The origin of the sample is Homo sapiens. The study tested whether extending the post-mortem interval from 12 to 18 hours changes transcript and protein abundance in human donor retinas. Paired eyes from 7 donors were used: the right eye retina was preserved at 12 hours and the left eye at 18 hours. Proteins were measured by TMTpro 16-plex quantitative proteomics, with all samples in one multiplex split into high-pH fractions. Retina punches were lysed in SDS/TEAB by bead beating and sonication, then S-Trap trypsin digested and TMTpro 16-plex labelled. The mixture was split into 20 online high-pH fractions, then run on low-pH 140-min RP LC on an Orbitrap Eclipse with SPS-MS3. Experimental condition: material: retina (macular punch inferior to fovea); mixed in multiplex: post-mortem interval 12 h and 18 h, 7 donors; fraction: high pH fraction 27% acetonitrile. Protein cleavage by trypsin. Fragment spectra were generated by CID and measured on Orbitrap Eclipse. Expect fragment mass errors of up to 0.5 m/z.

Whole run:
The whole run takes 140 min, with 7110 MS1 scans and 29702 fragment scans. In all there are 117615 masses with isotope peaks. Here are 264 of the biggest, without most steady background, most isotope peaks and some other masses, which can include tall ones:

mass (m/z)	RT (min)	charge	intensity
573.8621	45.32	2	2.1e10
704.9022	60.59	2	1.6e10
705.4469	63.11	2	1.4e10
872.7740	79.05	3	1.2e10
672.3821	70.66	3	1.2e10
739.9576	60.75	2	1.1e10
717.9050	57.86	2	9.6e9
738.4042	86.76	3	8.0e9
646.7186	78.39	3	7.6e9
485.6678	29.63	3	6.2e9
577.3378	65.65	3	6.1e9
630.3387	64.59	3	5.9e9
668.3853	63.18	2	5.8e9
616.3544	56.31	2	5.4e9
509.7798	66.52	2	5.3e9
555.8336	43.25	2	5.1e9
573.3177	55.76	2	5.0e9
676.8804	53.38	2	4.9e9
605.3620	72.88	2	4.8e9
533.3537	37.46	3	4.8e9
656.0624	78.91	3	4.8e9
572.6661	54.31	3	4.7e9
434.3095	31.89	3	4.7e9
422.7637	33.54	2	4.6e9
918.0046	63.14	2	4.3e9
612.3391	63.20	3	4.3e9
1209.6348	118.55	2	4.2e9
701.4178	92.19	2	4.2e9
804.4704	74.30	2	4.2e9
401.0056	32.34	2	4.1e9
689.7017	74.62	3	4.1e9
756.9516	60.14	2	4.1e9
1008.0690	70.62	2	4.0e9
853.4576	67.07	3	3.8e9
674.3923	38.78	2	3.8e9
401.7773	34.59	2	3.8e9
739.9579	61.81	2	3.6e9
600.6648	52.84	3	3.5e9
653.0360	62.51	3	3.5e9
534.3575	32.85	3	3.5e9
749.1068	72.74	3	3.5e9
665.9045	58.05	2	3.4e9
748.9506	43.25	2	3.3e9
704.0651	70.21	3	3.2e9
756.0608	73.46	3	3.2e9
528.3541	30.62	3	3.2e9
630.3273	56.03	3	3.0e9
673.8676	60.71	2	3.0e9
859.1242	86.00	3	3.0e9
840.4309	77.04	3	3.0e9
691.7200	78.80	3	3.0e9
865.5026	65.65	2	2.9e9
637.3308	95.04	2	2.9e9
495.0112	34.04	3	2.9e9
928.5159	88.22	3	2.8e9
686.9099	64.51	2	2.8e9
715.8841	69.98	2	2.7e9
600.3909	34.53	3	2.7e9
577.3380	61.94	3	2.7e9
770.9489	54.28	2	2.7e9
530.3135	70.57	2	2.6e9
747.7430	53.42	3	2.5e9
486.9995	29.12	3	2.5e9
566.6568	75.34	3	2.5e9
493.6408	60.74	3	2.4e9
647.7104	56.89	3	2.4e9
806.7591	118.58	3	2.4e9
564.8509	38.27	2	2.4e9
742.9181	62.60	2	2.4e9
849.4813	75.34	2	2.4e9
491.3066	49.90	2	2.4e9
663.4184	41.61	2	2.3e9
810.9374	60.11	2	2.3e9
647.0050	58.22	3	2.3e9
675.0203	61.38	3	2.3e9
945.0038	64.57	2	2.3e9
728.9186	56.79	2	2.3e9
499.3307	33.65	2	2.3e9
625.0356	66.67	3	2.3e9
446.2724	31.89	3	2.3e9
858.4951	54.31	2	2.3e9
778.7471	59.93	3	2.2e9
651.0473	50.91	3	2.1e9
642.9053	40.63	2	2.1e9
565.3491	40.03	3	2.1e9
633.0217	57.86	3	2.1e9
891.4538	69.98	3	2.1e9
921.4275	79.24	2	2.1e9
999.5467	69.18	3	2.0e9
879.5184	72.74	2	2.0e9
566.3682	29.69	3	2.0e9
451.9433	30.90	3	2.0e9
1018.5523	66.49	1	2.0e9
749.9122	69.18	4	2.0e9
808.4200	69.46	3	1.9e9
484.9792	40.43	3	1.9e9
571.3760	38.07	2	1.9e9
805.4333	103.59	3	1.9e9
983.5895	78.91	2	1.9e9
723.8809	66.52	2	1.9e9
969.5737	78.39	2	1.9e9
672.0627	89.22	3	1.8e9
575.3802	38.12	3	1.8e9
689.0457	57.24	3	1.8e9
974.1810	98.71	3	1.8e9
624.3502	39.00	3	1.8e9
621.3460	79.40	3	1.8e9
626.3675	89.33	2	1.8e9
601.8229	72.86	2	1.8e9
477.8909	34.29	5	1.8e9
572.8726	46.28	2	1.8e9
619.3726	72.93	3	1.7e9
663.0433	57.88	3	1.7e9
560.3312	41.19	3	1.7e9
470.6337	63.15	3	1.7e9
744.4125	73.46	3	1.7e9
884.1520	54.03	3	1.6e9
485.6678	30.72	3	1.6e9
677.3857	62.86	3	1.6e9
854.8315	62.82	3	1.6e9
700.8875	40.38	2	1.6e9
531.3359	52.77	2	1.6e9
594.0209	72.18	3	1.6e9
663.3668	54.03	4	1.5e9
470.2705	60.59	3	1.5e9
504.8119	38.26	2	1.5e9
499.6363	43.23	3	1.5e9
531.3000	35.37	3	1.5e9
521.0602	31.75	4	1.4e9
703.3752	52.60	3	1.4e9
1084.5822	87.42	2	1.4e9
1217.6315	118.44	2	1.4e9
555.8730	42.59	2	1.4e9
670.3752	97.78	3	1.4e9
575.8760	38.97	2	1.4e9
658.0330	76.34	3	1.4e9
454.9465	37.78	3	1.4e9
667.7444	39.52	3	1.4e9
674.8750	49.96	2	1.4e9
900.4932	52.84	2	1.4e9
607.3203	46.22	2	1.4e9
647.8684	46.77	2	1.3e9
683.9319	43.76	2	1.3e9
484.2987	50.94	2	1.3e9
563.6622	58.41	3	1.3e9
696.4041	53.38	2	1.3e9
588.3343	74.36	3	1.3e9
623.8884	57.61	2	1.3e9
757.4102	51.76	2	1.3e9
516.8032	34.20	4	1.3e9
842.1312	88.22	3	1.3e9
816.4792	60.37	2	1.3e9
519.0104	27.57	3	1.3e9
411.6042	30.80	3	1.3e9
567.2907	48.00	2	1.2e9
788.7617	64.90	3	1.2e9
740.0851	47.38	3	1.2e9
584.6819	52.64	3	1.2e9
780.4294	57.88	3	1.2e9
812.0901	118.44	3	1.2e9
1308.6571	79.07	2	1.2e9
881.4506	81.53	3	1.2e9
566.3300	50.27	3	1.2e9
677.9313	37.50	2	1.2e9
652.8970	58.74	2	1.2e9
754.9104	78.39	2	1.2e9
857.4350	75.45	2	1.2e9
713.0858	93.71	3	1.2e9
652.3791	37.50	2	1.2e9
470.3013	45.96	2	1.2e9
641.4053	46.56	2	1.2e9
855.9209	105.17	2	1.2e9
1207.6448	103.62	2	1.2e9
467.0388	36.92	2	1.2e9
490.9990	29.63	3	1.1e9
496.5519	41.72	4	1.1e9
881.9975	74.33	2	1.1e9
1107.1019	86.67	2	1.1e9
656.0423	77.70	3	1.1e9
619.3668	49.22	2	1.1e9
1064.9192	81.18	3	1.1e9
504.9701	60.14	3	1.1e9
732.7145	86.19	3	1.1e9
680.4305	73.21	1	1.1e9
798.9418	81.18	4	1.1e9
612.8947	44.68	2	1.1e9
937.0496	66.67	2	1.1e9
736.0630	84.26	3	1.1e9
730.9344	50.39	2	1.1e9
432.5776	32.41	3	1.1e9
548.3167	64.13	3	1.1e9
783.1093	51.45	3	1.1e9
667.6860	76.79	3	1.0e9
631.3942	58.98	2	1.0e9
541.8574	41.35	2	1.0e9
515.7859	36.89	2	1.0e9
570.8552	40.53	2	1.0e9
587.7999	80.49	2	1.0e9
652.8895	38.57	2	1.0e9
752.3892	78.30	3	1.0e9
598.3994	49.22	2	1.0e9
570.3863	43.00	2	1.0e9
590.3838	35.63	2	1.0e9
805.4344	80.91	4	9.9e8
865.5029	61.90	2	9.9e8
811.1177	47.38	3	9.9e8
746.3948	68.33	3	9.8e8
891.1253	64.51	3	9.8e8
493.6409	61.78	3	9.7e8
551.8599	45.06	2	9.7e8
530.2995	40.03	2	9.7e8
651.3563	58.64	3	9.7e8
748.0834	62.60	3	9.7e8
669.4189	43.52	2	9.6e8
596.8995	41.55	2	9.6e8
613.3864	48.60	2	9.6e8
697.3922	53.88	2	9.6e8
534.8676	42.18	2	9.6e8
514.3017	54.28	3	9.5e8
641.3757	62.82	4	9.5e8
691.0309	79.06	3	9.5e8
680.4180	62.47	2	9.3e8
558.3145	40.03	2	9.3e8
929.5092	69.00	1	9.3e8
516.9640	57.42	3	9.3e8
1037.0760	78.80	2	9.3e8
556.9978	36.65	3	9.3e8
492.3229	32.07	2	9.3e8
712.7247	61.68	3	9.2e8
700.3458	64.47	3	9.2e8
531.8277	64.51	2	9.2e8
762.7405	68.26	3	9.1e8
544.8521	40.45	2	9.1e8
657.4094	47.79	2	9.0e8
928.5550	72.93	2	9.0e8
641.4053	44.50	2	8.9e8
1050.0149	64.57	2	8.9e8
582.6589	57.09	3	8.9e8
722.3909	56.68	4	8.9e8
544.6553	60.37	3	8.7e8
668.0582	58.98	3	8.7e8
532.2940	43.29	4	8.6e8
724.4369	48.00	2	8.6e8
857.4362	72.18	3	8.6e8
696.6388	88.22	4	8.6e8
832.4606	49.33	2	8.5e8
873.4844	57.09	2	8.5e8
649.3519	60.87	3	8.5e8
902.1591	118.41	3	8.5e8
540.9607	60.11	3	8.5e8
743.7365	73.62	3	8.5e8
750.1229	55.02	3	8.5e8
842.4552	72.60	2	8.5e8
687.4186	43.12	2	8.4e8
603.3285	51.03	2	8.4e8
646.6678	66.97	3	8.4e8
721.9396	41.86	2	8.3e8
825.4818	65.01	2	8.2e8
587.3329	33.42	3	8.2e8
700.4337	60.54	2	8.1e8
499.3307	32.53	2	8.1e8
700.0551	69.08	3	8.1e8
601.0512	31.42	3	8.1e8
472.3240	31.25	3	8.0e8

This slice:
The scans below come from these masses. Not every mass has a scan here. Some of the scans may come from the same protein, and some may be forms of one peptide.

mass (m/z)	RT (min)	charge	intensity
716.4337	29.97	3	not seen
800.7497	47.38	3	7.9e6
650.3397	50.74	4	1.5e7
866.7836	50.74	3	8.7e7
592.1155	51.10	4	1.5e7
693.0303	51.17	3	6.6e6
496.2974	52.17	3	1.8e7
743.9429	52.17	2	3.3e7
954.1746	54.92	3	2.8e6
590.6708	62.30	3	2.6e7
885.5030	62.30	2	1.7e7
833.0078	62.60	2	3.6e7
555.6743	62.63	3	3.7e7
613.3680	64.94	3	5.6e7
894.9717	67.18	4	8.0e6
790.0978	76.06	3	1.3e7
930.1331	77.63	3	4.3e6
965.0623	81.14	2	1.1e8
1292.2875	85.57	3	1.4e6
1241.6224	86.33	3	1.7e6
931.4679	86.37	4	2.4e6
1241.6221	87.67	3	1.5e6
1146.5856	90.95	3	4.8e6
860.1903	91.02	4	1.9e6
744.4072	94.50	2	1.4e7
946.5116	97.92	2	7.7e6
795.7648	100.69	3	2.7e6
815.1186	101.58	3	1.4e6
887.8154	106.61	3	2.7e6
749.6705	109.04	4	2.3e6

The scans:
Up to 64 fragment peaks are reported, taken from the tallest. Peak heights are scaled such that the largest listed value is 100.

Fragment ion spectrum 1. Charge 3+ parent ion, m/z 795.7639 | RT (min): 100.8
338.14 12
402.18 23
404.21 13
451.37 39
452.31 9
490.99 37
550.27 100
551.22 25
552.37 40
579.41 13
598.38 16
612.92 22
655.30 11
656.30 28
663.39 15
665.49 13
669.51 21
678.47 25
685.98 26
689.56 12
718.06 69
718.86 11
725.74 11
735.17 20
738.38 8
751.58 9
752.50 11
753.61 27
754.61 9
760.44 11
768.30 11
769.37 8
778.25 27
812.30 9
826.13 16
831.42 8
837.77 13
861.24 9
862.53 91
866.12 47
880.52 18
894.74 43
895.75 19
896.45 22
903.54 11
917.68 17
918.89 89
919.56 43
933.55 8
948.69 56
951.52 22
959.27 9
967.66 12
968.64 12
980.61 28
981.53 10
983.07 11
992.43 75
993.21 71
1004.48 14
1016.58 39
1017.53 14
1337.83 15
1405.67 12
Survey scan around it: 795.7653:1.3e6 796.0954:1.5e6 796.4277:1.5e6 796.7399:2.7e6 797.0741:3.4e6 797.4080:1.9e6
Fragment assignments:
mz,ion
992.43,y18++
718.06,y11++
866.12,y15++
894.74,y16++
552.37,y2
451.37,y1
490.99,y6++
980.61,y6
753.61,y12++
402.18,b3
951.52,b10
880.52,b9
917.68,b19++
598.38,b5
665.49,y3
1405.67,b15
689.56,y10++
655.30,b6
981.53,y6 isotope
861.24,b18++
452.31,y1 isotope
Best match: (ac)-MDLPVGPGAAGPSNVPAFLTK(tmtpro) - very high, 99%
Source protein: Heat shock factor protein 1 (HSF1, Q00613)

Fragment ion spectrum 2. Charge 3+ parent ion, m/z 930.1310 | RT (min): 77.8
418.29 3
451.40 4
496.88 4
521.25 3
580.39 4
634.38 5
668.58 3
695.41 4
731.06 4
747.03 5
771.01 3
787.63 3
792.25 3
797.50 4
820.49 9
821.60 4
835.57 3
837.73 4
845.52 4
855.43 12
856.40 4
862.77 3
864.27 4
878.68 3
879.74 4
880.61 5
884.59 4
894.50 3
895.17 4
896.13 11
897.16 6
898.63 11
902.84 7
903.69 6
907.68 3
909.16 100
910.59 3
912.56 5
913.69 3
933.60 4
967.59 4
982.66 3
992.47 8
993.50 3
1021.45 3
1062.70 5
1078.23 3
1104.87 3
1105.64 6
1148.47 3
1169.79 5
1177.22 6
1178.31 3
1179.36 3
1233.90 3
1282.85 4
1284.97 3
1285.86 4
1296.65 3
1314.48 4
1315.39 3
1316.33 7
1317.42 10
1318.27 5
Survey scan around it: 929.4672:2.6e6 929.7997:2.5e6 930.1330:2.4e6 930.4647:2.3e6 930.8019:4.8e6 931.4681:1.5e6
Fragment assignments:
mz,ion
855.43,y4
898.63,b12++
820.49,b4
992.47,y5
1105.64,y6
634.38,b3
856.40,y4 isotope
451.40,y1
695.41,y3
580.39,y2
967.59,b13++
821.60,b4 isotope
933.60,b5
993.50,y5 isotope
521.25,b2
Best match: (tmtpro)-ESIWLPFM(ox)ETELHC(cam)DEK(tmtpro) - very high, 99%
Source protein: Serine hydrolase RBBP9 (RBBP9, O75884)

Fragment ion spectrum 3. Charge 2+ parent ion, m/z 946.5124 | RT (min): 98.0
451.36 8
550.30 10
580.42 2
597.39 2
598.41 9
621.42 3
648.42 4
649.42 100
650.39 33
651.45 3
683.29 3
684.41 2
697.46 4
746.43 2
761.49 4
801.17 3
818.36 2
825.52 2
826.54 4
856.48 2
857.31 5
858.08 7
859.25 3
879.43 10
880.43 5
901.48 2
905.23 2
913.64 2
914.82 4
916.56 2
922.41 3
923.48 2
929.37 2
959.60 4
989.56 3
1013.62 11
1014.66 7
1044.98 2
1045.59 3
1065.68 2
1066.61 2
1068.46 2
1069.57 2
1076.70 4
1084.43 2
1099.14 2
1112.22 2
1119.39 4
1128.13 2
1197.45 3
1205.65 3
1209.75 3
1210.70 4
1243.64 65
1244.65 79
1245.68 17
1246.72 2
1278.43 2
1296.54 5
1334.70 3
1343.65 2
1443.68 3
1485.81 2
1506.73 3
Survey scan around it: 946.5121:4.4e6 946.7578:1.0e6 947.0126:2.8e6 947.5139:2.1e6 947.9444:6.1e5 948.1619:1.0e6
Fragment assignments:
mz,ion
649.42,b4
1243.64,y11
650.39,b4 isotope
1013.62,b8
879.43,y7
550.30,b3
451.36,a2
1014.66,b8 isotope
880.43,y7 isotope
683.29,y5
1209.75,b10
621.42,a4
825.52,b6-H2O
746.43,b5
1485.81,b12
684.41,y5 isotope
Best match: (tmtpro)-SSAVPPGLPVYLDLC(cam) - moderate, 70%
Source protein: Microtubule-associated protein 1B (MAP1B, P46821), if the peptide is right

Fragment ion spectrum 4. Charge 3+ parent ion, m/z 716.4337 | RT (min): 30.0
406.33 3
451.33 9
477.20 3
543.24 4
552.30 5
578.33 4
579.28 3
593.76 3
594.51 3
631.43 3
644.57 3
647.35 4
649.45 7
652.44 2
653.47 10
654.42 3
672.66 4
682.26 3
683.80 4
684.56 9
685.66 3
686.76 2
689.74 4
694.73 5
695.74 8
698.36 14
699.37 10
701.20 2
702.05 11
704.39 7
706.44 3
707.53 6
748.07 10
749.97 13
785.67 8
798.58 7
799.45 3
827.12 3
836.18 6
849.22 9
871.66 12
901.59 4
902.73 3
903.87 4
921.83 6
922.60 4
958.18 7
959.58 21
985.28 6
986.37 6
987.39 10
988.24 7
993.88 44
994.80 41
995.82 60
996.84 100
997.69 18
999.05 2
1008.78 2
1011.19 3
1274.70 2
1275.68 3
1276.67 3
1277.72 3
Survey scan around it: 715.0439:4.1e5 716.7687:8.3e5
Fragment assignments:
mz,ion
749.97,y9++
871.66,y12++
653.47,y3
748.07,b10++
849.22,b12++
451.33,y1
798.58,b11++
649.45,b4
836.18,y11++
578.33,b3
477.20,b2
706.44,b5
654.42,y3 isotope
631.43,b4-H2O
644.57,y6++
406.33,b1
Best match: (tmtpro)-TATAGPGTTK(tmtpro)TTK(tmtpro) - very high, 99%
Source protein: Microtubule-associated protein 1B (MAP1B, P46821)

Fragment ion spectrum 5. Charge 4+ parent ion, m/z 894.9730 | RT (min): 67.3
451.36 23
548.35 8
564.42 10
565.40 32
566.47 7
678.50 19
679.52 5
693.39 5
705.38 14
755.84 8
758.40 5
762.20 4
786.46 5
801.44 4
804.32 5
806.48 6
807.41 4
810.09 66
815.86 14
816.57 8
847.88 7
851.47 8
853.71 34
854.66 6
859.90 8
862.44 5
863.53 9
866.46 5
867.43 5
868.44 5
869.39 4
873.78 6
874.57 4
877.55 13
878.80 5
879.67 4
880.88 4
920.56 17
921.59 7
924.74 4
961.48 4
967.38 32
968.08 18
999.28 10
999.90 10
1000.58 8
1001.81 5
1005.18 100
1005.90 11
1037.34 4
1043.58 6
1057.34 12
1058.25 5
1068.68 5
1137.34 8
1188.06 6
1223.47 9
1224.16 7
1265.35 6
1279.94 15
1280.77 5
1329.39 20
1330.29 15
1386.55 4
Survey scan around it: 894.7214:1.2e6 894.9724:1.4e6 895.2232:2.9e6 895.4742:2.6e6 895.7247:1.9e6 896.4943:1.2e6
Fragment assignments:
mz,ion
853.71,y12++
565.40,y2
451.36,y1
1329.39,b19++
678.50,y3
920.56,y5
1279.94,b18++
1057.34,b14++
1223.47,b17++
1000.58,b13++
1137.34,b15++
548.35,y2-NH3
566.47,y2 isotope
921.59,y5 isotope
806.48,y4
866.46,b2
679.52,y3 isotope
807.41,y4 isotope
Best match: (tmtpro)-EK(tmtpro)DGETSGSQEDQLC(cam)TALVNQLNK(tmtpro) - very high, 99%
Source protein: E3 ubiquitin-protein ligase UBR4 (UBR4, Q5T4S7)

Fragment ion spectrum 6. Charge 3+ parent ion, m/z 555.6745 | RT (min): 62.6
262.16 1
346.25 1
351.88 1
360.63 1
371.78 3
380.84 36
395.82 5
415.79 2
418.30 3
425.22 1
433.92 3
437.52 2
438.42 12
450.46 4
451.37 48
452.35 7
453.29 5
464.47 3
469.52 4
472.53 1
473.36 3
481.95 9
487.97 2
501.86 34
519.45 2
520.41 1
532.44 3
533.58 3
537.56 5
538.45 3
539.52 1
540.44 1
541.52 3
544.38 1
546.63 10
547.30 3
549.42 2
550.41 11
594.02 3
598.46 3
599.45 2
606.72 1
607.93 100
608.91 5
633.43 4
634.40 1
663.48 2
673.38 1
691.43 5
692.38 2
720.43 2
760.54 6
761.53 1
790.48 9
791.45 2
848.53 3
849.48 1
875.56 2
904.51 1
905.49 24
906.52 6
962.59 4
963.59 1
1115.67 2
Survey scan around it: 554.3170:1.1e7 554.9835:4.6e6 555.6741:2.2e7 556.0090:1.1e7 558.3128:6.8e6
Fragment assignments:
mz,ion
607.93,b9++
451.37,y1
380.84,y4++
501.86,b7++
905.49,b6
438.42,y5++
550.41,y2
790.48,b5
452.35,y1 isotope
760.54,y4
906.52,b6 isotope
691.43,b4
395.82,b5++
473.36,b2-H2O
532.44,y2-H2O
791.45,b5 isotope
663.48,y3
487.97,y6++
692.38,b4 isotope
875.56,y5
1115.67,b8
761.53,y4 isotope
Best match: (tmtpro)-EGSIVDPLVK(tmtpro) - very high, 99%
Source protein: 1-phosphatidylinositol 4,5-bisphosphate phosphodiesterase delta-4 (PLCD4, Q9BRC7)

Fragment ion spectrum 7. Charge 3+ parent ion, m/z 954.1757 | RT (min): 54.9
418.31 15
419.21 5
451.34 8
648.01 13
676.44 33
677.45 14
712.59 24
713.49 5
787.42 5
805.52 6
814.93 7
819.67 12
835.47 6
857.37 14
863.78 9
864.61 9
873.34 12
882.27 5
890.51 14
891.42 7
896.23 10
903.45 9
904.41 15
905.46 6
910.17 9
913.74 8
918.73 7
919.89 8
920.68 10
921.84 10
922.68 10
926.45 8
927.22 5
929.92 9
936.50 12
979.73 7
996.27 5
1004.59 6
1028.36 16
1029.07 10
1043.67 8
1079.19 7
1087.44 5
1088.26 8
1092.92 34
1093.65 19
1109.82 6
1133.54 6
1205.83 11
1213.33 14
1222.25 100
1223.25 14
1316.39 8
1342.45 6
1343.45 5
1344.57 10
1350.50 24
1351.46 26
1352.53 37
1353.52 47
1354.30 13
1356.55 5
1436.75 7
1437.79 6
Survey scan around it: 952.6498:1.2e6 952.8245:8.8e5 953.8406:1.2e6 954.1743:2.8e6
Fragment assignments:
mz,ion
1092.92,b14++
676.44,y3
712.59,y7++
1028.36,b13++
418.31,b1
677.45,y3 isotope
648.01,y6++
903.45,b5
863.78,y10++
451.34,y1
1043.67,y13++
1436.75,b10
814.93,y16+++
1437.79,b10 isotope
1133.54,b7
835.47,y9++
805.52,y4
1004.59,b6
419.21,b1 isotope
787.42,y4-H2O
Best match: (tmtpro)-LPQMETEGMDEGK(tmtpro)EPQK(tmtpro) with an M+1 precursor - very high, 99%
Source protein: E3 ubiquitin-protein ligase UBR4 (UBR4, Q5T4S7)

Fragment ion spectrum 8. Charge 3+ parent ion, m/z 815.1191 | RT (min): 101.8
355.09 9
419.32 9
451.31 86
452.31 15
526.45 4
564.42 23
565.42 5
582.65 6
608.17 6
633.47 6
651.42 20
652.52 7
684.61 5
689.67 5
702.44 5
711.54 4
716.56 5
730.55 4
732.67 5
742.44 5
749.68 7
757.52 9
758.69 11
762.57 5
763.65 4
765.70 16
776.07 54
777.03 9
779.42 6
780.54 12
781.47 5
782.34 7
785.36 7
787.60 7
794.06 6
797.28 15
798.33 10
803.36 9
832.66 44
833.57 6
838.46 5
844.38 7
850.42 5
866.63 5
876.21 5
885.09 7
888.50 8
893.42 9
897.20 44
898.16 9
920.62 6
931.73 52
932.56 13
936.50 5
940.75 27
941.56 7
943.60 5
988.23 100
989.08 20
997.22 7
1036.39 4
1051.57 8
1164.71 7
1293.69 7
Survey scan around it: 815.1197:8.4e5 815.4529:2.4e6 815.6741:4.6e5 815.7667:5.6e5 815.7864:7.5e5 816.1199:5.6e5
Fragment assignments:
mz,ion
988.23,b14-H2O++
451.31,y1
776.07,b10++
931.73,b13-H2O++
897.20,b12++
832.66,b11++
940.75,b13++
564.42,y2
651.42,y3
452.31,y1 isotope
780.54,y4
757.52,b4
419.32,b1
888.50,b5
1051.57,b6
997.22,b14++
652.52,y3 isotope
1164.71,b7
1293.69,b8
633.47,y3-H2O
762.57,y4-H2O
781.47,y4 isotope
565.42,y2 isotope
702.44,b9-H2O++
711.54,b9++
Best match: (tmtpro)-NPQIMYLEQELESLK(tmtpro) - very high, 99%
Source protein: Microtubule-associated tumor suppressor 1 (MTUS1, Q9ULD2)

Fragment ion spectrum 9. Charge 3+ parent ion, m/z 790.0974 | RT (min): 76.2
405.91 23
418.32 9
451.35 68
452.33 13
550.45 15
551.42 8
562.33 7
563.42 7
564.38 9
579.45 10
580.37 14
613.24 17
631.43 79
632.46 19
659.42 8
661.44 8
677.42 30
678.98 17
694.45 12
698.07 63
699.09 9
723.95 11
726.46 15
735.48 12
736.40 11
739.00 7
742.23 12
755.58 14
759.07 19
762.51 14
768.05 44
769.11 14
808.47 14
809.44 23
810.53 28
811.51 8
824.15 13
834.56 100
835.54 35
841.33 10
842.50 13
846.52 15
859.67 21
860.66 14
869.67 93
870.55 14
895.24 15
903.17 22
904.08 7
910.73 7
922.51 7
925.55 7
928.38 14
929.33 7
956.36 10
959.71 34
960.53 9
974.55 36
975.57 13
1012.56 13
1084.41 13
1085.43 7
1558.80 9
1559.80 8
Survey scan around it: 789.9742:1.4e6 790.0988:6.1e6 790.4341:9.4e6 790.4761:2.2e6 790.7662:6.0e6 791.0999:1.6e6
Fragment assignments:
mz,ion
869.67,y13++
631.43,b3
451.35,y1
698.07,y10++
974.55,b6
959.71,b15++
810.53,y4
405.91,y4++
859.67,b5
632.46,b3 isotope
678.98,b10++
550.45,y2
860.66,b5 isotope
755.58,y11++
452.33,y1 isotope
842.50,b5-NH3
1012.56,y6
1558.80,b12
1559.80,b12 isotope
811.51,y4 isotope
925.55,y5
Best match: (tmtpro)-NLVPMDPN(deam)GLSDPYVK(tmtpro) - high, 95%
Source protein: Protein kinase C beta type (PRKCB, P05771)

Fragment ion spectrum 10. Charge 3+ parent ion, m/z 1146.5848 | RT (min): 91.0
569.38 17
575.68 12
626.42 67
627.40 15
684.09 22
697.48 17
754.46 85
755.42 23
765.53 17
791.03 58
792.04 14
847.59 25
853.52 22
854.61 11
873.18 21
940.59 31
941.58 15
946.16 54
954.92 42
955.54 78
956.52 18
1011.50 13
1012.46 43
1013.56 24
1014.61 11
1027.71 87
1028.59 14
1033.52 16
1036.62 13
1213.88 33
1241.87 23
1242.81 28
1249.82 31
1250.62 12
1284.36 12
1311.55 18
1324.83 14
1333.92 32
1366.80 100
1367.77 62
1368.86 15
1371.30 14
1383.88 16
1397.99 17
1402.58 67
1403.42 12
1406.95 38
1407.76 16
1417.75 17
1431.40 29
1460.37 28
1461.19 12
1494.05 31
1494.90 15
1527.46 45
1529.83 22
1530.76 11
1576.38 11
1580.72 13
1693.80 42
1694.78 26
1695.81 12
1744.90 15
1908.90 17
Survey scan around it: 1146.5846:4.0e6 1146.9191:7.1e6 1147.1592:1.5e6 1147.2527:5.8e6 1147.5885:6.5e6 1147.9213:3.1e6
Fragment assignments:
mz,ion
1366.80,y14
1027.71,b15-H2O++
754.46,y8
626.42,y6
1367.77,y14 isotope
791.03,b11++
946.16,b14-H2O++
1012.46,b6
954.92,b14++
1693.80,b12
1406.95,b23++
1213.88,y23++
1333.92,b21-H2O++
1249.82,b19++
940.59,y10
1694.78,b12 isotope
847.59,b12++
1013.56,b6 isotope
755.42,y8 isotope
853.52,y9
1529.83,y15
684.09,y14++
873.18,y17++
1908.90,b14
569.38,y5
1417.75,b10
697.48,y7
765.53,y15++
941.58,y10 isotope
627.40,y6 isotope
1744.90,y17
1371.30,b22++ or y26-H2O++
1011.50,y19++
1036.62,b15++ or y11-NH3
1580.72,b11
1284.36,b20-H2O++
1530.76,y15 isotope
854.61,y9 isotope
Best match: (tmtpro)-MDQFEGPPPNYINTYPTDLSVGAGPAILR - high, 90%
Source protein: DmX-like protein 2 (DMXL2, Q8TDJ6)

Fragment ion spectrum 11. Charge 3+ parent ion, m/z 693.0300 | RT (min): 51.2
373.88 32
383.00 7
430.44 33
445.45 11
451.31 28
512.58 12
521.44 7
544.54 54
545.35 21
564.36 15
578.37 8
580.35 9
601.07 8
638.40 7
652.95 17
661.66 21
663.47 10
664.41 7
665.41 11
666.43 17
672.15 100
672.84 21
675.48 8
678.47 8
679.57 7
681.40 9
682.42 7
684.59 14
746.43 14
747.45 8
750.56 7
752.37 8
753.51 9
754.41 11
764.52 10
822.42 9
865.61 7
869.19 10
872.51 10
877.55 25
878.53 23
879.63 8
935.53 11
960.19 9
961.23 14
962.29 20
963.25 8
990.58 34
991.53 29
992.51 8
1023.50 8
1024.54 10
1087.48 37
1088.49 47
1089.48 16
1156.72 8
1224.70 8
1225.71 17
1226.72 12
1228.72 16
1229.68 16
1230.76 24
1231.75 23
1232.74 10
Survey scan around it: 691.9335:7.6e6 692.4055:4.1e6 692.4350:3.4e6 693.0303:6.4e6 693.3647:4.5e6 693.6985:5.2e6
Fragment assignments:
mz,ion
544.54,b7++ or y9++
1087.48,y9
990.58,b6
877.55,b5
564.36,b2
746.43,b4-H2O
445.45,y7++
764.52,b4 or b11++
663.47,b3 or b9++
752.37,y6
601.07,y10++
Best match: (tmtpro)-MQVTLIPTHDSEVM(ox)R - very high, 99%
Source protein: Microtubule-associated protein 1B (MAP1B, P46821)

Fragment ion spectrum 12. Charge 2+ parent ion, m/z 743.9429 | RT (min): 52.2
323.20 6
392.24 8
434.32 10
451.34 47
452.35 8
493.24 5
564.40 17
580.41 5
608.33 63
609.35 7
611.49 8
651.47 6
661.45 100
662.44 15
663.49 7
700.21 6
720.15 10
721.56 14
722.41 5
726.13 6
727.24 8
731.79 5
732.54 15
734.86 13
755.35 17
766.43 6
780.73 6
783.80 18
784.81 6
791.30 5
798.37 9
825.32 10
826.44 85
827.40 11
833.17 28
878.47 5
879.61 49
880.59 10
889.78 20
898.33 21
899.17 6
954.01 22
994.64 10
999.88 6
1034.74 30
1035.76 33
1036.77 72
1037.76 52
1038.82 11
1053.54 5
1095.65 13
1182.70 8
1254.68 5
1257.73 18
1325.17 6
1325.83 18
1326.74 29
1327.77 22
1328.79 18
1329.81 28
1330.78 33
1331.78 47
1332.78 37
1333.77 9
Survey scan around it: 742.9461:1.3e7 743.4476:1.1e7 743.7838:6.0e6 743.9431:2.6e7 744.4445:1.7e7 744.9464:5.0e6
Fragment assignments:
mz,ion
661.45,y3
826.44,b5
1036.77,b7
608.33,b3
1037.76,b7 isotope
879.61,y5
451.34,y1
564.40,y2
755.35,b4
732.54,y4
662.44,y3 isotope
734.86,precursor-H2O++
1095.65,y7
827.40,b5 isotope
994.64,y6
880.59,y5 isotope
434.32,y1-NH3
392.24,b1
452.35,y1 isotope
609.35,b3 isotope
580.41,a3
493.24,b2
Best match: (tmtpro)-STDFAPIK(tmtpro) - very high, 99%
Source protein: Microtubule-associated protein 1B (MAP1B, P46821)

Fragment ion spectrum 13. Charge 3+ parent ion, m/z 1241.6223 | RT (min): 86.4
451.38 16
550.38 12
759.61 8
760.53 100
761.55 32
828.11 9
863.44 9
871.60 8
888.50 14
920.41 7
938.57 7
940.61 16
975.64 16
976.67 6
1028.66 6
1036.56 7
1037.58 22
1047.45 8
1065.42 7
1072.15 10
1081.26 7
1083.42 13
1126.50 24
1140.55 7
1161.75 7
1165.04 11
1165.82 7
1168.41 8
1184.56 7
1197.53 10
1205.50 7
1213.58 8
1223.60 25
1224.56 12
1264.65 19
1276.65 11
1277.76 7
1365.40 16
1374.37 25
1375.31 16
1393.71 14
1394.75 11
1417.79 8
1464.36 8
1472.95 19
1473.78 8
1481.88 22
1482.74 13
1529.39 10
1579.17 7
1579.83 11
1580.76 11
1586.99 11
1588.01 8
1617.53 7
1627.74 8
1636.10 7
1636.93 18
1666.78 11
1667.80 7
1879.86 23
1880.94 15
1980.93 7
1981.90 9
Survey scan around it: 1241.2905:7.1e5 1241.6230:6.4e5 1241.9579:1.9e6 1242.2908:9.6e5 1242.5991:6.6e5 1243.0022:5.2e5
Fragment assignments:
mz,ion
760.53,y4
761.55,y4 isotope
1223.60,b21++
1374.37,b23++
1879.86,b16
1481.88,b25++
1264.65,b11
1472.95,b25-H2O++
975.64,y6
1365.40,b23-H2O++
451.38,y1
940.61,b16++
1880.94,b16 isotope
1393.71,b12
888.50,y5
550.38,y2
1276.65,y8
1580.76,b13 isotope
1579.83,b13
1666.78,b14
1394.75,b12 isotope
1165.04,y17++
1586.99,b27++
1072.15,y16++
1981.90,b17 isotope
828.11,y11++
863.44,b6
871.60,y5-NH3 or y12++
1417.79,b24++
1161.75,y7
1980.93,b17
1667.80,b14 isotope
920.41,b7
1277.76,y8 isotope
1617.53,y27++
976.67,y6 isotope
1028.66,y15++
Best match: (tmtpro)-ALSDGN(deam)GSSGIEWSNVTSSQYDWSQPIVK(tmtpro) with an M+1 precursor - high, 90%
Source protein: DmX-like protein 2 (DMXL2, Q8TDJ6)

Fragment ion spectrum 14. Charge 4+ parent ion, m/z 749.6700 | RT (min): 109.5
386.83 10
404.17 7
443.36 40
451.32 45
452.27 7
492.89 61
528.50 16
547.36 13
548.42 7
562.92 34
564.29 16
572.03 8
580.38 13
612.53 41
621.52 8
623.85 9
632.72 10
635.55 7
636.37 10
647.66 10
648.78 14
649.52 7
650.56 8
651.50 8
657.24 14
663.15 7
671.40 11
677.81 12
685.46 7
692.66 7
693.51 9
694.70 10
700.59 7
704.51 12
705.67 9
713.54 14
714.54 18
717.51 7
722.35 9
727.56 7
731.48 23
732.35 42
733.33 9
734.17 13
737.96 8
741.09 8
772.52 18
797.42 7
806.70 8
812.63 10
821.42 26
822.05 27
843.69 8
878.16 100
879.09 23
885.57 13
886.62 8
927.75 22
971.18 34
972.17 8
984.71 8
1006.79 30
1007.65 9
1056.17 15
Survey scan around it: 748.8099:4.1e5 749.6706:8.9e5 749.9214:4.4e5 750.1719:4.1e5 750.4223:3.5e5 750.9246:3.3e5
Fragment assignments:
mz,ion
878.16,y12++
492.89,b6++
451.32,y1
443.36,b5++
971.18,y14++
1006.79,y15++
821.42,y11++
927.75,y13++
772.52,b4
1056.17,y16++
713.54,y9++
580.38,y2
547.36,b2
885.57,b5
984.71,b6
886.62,b5 isotope
717.51,y3
452.27,y1 isotope
Best match: (tmtpro)-ELPQLVASVIESESEILHHEK(tmtpro) - very high, 99%
Source protein: E3 ubiquitin-protein ligase UBR4 (UBR4, Q5T4S7)

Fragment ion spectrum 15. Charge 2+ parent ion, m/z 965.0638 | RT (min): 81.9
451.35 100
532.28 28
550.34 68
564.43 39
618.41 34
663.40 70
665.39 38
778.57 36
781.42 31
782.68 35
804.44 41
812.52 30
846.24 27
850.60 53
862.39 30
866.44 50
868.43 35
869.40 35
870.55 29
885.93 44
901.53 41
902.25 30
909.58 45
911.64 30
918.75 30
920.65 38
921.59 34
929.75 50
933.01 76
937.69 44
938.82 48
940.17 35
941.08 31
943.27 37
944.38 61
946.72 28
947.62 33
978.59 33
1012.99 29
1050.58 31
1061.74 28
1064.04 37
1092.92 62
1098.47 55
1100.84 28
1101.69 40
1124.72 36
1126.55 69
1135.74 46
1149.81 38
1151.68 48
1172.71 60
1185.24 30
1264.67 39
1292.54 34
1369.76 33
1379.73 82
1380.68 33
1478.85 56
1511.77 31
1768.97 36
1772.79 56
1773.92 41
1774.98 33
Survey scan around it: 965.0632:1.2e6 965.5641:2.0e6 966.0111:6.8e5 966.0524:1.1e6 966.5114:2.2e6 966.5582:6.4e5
Fragment assignments:
mz,ion
451.35,y1
1379.73,b9
550.34,y2
1478.85,b10
1151.68,b7
909.58,b5
1264.67,b8
665.39,y3
778.57,y4
618.41,b3
1380.68,b9 isotope
1511.77,y10
781.42,b4
532.28,y2-H2O
Best match: (tmtpro)-LAEYQELLDVK(tmtpro) - very high, 99%
Source protein: Lamin-B2 (LMNB2, Q03252)

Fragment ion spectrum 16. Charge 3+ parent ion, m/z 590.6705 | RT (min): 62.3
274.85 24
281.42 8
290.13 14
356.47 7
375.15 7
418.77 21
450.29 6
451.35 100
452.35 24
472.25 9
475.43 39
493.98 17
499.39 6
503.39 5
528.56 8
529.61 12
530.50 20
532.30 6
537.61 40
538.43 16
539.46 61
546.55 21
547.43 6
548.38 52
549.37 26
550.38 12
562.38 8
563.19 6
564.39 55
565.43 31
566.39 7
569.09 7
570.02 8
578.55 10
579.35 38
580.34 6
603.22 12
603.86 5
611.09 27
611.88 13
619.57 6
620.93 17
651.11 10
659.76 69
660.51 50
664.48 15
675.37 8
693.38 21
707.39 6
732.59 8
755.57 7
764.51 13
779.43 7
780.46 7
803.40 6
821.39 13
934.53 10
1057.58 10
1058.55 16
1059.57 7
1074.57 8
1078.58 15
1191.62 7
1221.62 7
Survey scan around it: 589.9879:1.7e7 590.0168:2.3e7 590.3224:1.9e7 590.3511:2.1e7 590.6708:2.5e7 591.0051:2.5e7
Fragment assignments:
mz,ion
451.35,y1
539.46,y7++
475.43,y6++
579.35,y2
452.35,y1 isotope
693.38,b6
418.77,y5++
620.93,y8++
664.48,y9++
1078.58,b10
290.13,y2++
764.51,y11++
821.39,b7
934.53,b8
732.59,y4-NH3
675.37,b6-H2O or y3-NH3
562.38,y2-NH3
1191.62,b11
755.57,y11-H2O++
803.40,b7-H2O
580.34,y2 isotope
Best match: LESLSYQLSGLQK(tmtpro) - very high, 99%
Source protein: Lamin-B2 (LMNB2, Q03252)

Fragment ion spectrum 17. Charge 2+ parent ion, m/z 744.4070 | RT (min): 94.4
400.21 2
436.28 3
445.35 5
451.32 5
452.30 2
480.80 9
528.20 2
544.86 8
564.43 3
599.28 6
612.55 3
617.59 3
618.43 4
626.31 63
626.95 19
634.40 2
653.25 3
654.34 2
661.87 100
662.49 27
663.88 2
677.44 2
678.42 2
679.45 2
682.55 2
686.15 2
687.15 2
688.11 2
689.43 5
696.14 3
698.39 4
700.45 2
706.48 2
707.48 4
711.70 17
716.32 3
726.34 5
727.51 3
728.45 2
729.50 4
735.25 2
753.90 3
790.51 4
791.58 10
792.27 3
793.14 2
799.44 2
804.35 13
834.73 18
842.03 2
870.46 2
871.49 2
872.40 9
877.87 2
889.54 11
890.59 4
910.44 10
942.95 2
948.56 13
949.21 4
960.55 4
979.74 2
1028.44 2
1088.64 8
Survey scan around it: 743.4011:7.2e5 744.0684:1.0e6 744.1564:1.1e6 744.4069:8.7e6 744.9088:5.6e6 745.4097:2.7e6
Fragment assignments:
mz,ion
889.54,b6
1088.64,b8
599.28,y5
689.43,b4
790.51,b5
960.55,b7
890.59,b6 isotope
618.43,b3
698.39,y6
400.21,y3
Best match: (tmtpro)-DVVATVAQYAF - high, 90%
Source protein: 1-phosphatidylinositol 4,5-bisphosphate phosphodiesterase delta-4 (PLCD4, Q9BRC7)

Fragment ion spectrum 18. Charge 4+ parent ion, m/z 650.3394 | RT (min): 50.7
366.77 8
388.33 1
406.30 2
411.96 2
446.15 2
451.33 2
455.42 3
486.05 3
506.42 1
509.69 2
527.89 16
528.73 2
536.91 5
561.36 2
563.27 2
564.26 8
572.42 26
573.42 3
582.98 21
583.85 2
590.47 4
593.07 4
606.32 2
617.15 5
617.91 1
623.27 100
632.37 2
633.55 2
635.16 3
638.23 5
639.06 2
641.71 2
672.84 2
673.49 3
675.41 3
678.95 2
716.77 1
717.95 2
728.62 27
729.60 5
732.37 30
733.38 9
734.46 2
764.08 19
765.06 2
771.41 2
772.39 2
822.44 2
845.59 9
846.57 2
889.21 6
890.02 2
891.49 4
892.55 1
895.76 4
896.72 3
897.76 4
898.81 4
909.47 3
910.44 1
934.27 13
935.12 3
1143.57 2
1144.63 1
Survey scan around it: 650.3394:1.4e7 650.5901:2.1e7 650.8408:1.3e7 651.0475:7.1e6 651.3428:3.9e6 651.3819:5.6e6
Fragment assignments:
mz,ion
623.27,b11+++
732.37,y6
728.62,y9++
572.42,b8++
582.98,y7++
764.08,y10++
934.27,b11++
733.38,y6 isotope
845.59,y11++
366.77,y6++
889.21,y12++
891.49,b6-H2O
635.16,y5
675.41,b4
909.47,b6
1143.57,b8
406.30,b1
717.95,b10++
822.44,b5
910.44,b6 isotope
892.55,b6-H2O isotope
1144.63,b8 isotope
Best match: (tmtpro)-TPGDFSYAYQK(tmtpro)PEETTR - very high, 99%
Source protein: Microtubule-associated protein 1B (MAP1B, P46821)

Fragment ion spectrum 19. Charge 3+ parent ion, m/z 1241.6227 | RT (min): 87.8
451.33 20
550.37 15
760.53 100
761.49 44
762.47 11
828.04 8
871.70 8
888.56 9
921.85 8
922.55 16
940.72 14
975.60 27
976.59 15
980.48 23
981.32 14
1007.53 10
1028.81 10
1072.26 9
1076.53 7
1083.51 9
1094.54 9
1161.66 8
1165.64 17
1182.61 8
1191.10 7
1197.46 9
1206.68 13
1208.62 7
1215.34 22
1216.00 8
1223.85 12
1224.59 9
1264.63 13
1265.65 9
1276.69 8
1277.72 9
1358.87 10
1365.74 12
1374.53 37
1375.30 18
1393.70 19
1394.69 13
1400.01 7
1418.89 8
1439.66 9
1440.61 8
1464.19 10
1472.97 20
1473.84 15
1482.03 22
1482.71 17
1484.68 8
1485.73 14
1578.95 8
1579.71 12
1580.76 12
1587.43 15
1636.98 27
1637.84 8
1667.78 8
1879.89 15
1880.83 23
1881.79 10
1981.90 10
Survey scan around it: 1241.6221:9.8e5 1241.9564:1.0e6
Fragment assignments:
mz,ion
760.53,y4
761.49,y4 isotope
1374.53,b23++
975.60,y6
1482.03,b25++
451.33,y1
1393.70,b12
1879.89,b16
550.37,y2
976.59,y6 isotope
940.72,b16++
1264.63,b11
1394.69,b12 isotope
1579.71,b13
1580.76,b13 isotope
1223.85,b21++
1007.53,b8
1028.81,y15++
1265.65,b11 isotope
1072.26,y16++
888.56,y5
1094.54,b9
1439.66,y9
828.04,y11++
1440.61,y9 isotope
1161.66,y7
921.85,y13++
1276.69,y8
1076.53,b9-H2O
Best match: (tmtpro)-ALSDGN(deam)GSSGIEWSNVTSSQYDWSQPIVK(tmtpro) with an M+1 precursor - high, 90%
Source protein: DmX-like protein 2 (DMXL2, Q8TDJ6)

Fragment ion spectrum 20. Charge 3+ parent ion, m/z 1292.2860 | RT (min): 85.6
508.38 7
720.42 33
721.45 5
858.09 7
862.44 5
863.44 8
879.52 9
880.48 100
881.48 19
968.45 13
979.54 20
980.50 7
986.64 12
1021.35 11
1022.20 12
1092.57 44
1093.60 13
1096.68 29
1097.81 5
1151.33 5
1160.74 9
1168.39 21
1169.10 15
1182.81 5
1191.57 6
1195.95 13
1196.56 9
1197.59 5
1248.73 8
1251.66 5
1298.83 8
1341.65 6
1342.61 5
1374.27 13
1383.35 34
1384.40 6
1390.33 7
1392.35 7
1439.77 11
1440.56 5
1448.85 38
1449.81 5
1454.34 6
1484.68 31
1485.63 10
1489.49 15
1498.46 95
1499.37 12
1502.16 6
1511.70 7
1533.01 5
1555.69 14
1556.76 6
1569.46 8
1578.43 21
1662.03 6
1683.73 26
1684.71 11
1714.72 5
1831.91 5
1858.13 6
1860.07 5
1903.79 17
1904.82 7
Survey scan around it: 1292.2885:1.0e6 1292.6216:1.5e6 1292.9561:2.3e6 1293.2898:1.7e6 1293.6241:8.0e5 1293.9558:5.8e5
Fragment assignments:
mz,ion
880.48,y5
1498.46,b26++
1092.57,y7
1448.85,b25++
1383.35,b24-H2O++
720.42,y4
1484.68,b11
1096.68,y18++
1683.73,b13
1578.43,b27++
979.54,y6
881.48,y5 isotope
1903.79,b15
1555.69,b12
1195.95,y20++
1093.60,y7 isotope
968.45,b6
986.64,y16++
1684.71,b13 isotope
1439.77,b25-H2O++
1485.63,b11 isotope
1160.74,y19++
863.44,y5-NH3
1298.83,b22++
1248.73,b21++
1390.33,y24++
508.38,y2
1392.35,b24++
1904.82,b15 isotope
980.50,y6 isotope
858.09,y13++
1454.34,y25++
1191.57,y8
1556.76,b12 isotope
862.44,y5-H2O
1714.72,y13
721.45,y4 isotope
Best match: (tmtpro)-NYDGDVQSDSVAQGYGSLGM(ox)MTSVLVC(cam)PDGK(tmtpro) - low, 60%; (tmtpro)-NYDGDVQSDSVAQGYGSLGMM(ox)TSVLVC(cam)PDGK(tmtpro) - very low, 30%
Localization is not certain.
Source protein: Isocitrate dehydrogenase [NADP] cytoplasmic (IDH1, O75874)

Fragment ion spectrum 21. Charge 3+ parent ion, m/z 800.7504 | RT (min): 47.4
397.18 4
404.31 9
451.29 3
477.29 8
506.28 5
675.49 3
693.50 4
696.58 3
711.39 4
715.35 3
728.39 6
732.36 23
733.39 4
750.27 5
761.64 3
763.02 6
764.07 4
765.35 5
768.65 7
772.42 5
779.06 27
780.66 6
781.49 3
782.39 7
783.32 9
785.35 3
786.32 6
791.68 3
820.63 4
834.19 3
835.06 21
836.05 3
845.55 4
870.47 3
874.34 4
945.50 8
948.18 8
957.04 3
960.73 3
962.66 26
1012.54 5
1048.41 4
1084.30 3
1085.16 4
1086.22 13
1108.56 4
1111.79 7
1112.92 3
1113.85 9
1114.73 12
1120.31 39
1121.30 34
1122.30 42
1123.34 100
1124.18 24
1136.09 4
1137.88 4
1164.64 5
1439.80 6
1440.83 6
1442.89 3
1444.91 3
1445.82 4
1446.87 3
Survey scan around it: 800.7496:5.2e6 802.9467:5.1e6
Against scan 18, the neutral mass is about 198.10 Da lighter. The peaks in common include that scan's y6, y9++ and y11++. Moved by the same mass, divided by the ion's charge: that scan's b4 to 477.29 (b2 here), b6 to 711.39 (b4 here), b8 to 945.50 (b6 here), b11++ to 835.06 (b9++ here).
Fragment assignments:
mz,ion
962.66,y13++
732.36,y6
835.06,b9++
1113.85,b14++
477.29,b2
945.50,b6
948.18,b11++
728.39,y9++
1164.64,y7
1012.54,b12++
506.28,y4
733.39,y6 isotope
845.55,y11++
1108.56,b7
711.39,b4
715.35,y6-NH3
Best match: (tmtpro)-GDFSYAYQK(tmtpro)PEETTR - very high, 99%
Source protein: Microtubule-associated protein 1B (MAP1B, P46821)

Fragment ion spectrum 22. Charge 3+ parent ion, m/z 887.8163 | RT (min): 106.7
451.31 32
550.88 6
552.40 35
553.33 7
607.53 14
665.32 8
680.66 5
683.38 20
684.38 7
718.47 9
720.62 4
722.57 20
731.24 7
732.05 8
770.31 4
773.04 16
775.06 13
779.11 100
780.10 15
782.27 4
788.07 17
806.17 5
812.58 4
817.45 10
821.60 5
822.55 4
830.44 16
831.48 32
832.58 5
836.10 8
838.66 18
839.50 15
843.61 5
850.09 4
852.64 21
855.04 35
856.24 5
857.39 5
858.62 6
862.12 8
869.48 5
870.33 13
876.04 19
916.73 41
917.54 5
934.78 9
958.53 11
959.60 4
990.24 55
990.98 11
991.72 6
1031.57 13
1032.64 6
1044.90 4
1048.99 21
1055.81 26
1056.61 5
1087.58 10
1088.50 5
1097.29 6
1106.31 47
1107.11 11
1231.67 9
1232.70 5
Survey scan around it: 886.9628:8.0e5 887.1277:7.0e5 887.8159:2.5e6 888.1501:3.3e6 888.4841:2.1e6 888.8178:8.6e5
Fragment assignments:
mz,ion
779.11,b12-H2O++
990.24,b16++
1106.31,b18++
916.73,b15++
552.40,y2
451.31,y1
1055.81,b17++
852.64,b13++
683.38,y3
722.57,b11-H2O++
788.07,b12++
830.44,y4
607.53,b9-H2O++
1031.57,b7
958.53,y6
1087.58,y7
1231.67,b9
665.32,y3-H2O
553.33,y2 isotope
684.38,y3 isotope
1032.64,b7 isotope
1088.50,y7 isotope
1232.70,b9 isotope
869.48,y5-H2O
959.60,y6 isotope
Best match: (tmtpro)-ANALEEVSIETIEAGFMTK(tmtpro) - high, 90%
Source protein: Isocitrate dehydrogenase [NADP] cytoplasmic (IDH1, O75874)

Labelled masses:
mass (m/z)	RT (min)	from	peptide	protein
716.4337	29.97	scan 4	(tmtpro)-TATAGPGTTK(tmtpro)TTK(tmtpro)	MAP1B
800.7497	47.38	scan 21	(tmtpro)-GDFSYAYQK(tmtpro)PEETTR	MAP1B
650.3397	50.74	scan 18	(tmtpro)-TPGDFSYAYQK(tmtpro)PEETTR	MAP1B
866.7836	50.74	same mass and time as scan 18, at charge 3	(tmtpro)-TPGDFSYAYQK(tmtpro)PEETTR	MAP1B
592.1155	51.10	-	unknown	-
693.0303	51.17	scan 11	(tmtpro)-MQVTLIPTHDSEVM(ox)R	MAP1B
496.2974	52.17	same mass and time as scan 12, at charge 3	(tmtpro)-STDFAPIK(tmtpro)	MAP1B
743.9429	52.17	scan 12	(tmtpro)-STDFAPIK(tmtpro)	MAP1B
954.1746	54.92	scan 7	(tmtpro)-LPQMETEGMDEGK(tmtpro)EPQK(tmtpro) with an M+1 precursor	UBR4
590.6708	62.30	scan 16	LESLSYQLSGLQK(tmtpro)	LMNB2
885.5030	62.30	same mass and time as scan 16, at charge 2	LESLSYQLSGLQK(tmtpro)	LMNB2
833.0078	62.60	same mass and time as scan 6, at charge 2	(tmtpro)-EGSIVDPLVK(tmtpro)	PLCD4
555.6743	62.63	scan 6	(tmtpro)-EGSIVDPLVK(tmtpro)	PLCD4
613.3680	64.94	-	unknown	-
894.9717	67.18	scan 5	(tmtpro)-EK(tmtpro)DGETSGSQEDQLC(cam)TALVNQLNK(tmtpro)	UBR4
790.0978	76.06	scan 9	(tmtpro)-NLVPMDPN(deam)GLSDPYVK(tmtpro)	PRKCB
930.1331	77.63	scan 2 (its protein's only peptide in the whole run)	(tmtpro)-ESIWLPFM(ox)ETELHC(cam)DEK(tmtpro)	RBBP9 (rests on one peptide)
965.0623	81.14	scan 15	(tmtpro)-LAEYQELLDVK(tmtpro)	LMNB2
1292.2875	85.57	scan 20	(tmtpro)-NYDGDVQSDSVAQGYGSLGM(ox)MTSVLVC(cam)PDGK(tmtpro) (site uncertain)	IDH1
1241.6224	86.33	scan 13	(tmtpro)-ALSDGN(deam)GSSGIEWSNVTSSQYDWSQPIVK(tmtpro) with an M+1 precursor	DMXL2
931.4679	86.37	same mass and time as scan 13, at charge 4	(tmtpro)-ALSDGN(deam)GSSGIEWSNVTSSQYDWSQPIVK(tmtpro) with an M+1 precursor	DMXL2
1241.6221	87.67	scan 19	(tmtpro)-ALSDGN(deam)GSSGIEWSNVTSSQYDWSQPIVK(tmtpro) with an M+1 precursor	DMXL2
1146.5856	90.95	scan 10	(tmtpro)-MDQFEGPPPNYINTYPTDLSVGAGPAILR	DMXL2
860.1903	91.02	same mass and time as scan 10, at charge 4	(tmtpro)-MDQFEGPPPNYINTYPTDLSVGAGPAILR	DMXL2
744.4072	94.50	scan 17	(tmtpro)-DVVATVAQYAF	PLCD4
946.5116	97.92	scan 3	(tmtpro)-SSAVPPGLPVYLDLC(cam) (uncertain)	MAP1B, if the peptide is right
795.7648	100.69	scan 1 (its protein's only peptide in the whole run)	(ac)-MDLPVGPGAAGPSNVPAFLTK(tmtpro)	HSF1 (rests on one peptide)
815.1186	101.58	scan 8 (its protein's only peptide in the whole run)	(tmtpro)-NPQIMYLEQELESLK(tmtpro)	MTUS1 (rests on one peptide)
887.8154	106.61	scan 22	(tmtpro)-ANALEEVSIETIEAGFMTK(tmtpro)	IDH1
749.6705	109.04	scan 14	(tmtpro)-ELPQLVASVIESESEILHHEK(tmtpro)	UBR4

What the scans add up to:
- Scans 4, 11, 12, 18 and 21: 5 peptides of Microtubule-associated protein 1B (MAP1B, P46821). These scans cover residues 1462-1469, 1864-1880, 2334-2346 and 2416-2430 of its 2468 residues. Scan 3 may belong here too.
- Scans 5, 7 and 14: 3 peptides of E3 ubiquitin-protein ligase UBR4 (UBR4, Q5T4S7). These scans cover residues 48-68, 2596-2612 and 3378-3401 of its 5183 residues.
- Scans 6 and 17: 2 peptides of 1-phosphatidylinositol 4,5-bisphosphate phosphodiesterase delta-4 (PLCD4, Q9BRC7). These scans cover residues 362-372 and 647-656 of its 762 residues.
- Scans 10, 13 and 19: 2 peptides of DmX-like protein 2 (DMXL2, Q8TDJ6). These scans cover residues 1940-1968 and 2561-2589 of its 3036 residues.
- Scans 15 and 16: 2 peptides of Lamin-B2 (LMNB2, Q03252). These scans cover residues 314-326 and 371-381 of its 620 residues.
- Scans 20 and 22: 2 peptides of Isocitrate dehydrogenase [NADP] cytoplasmic (IDH1, O75874). These scans cover residues 271-301 and 356-374 of its 414 residues.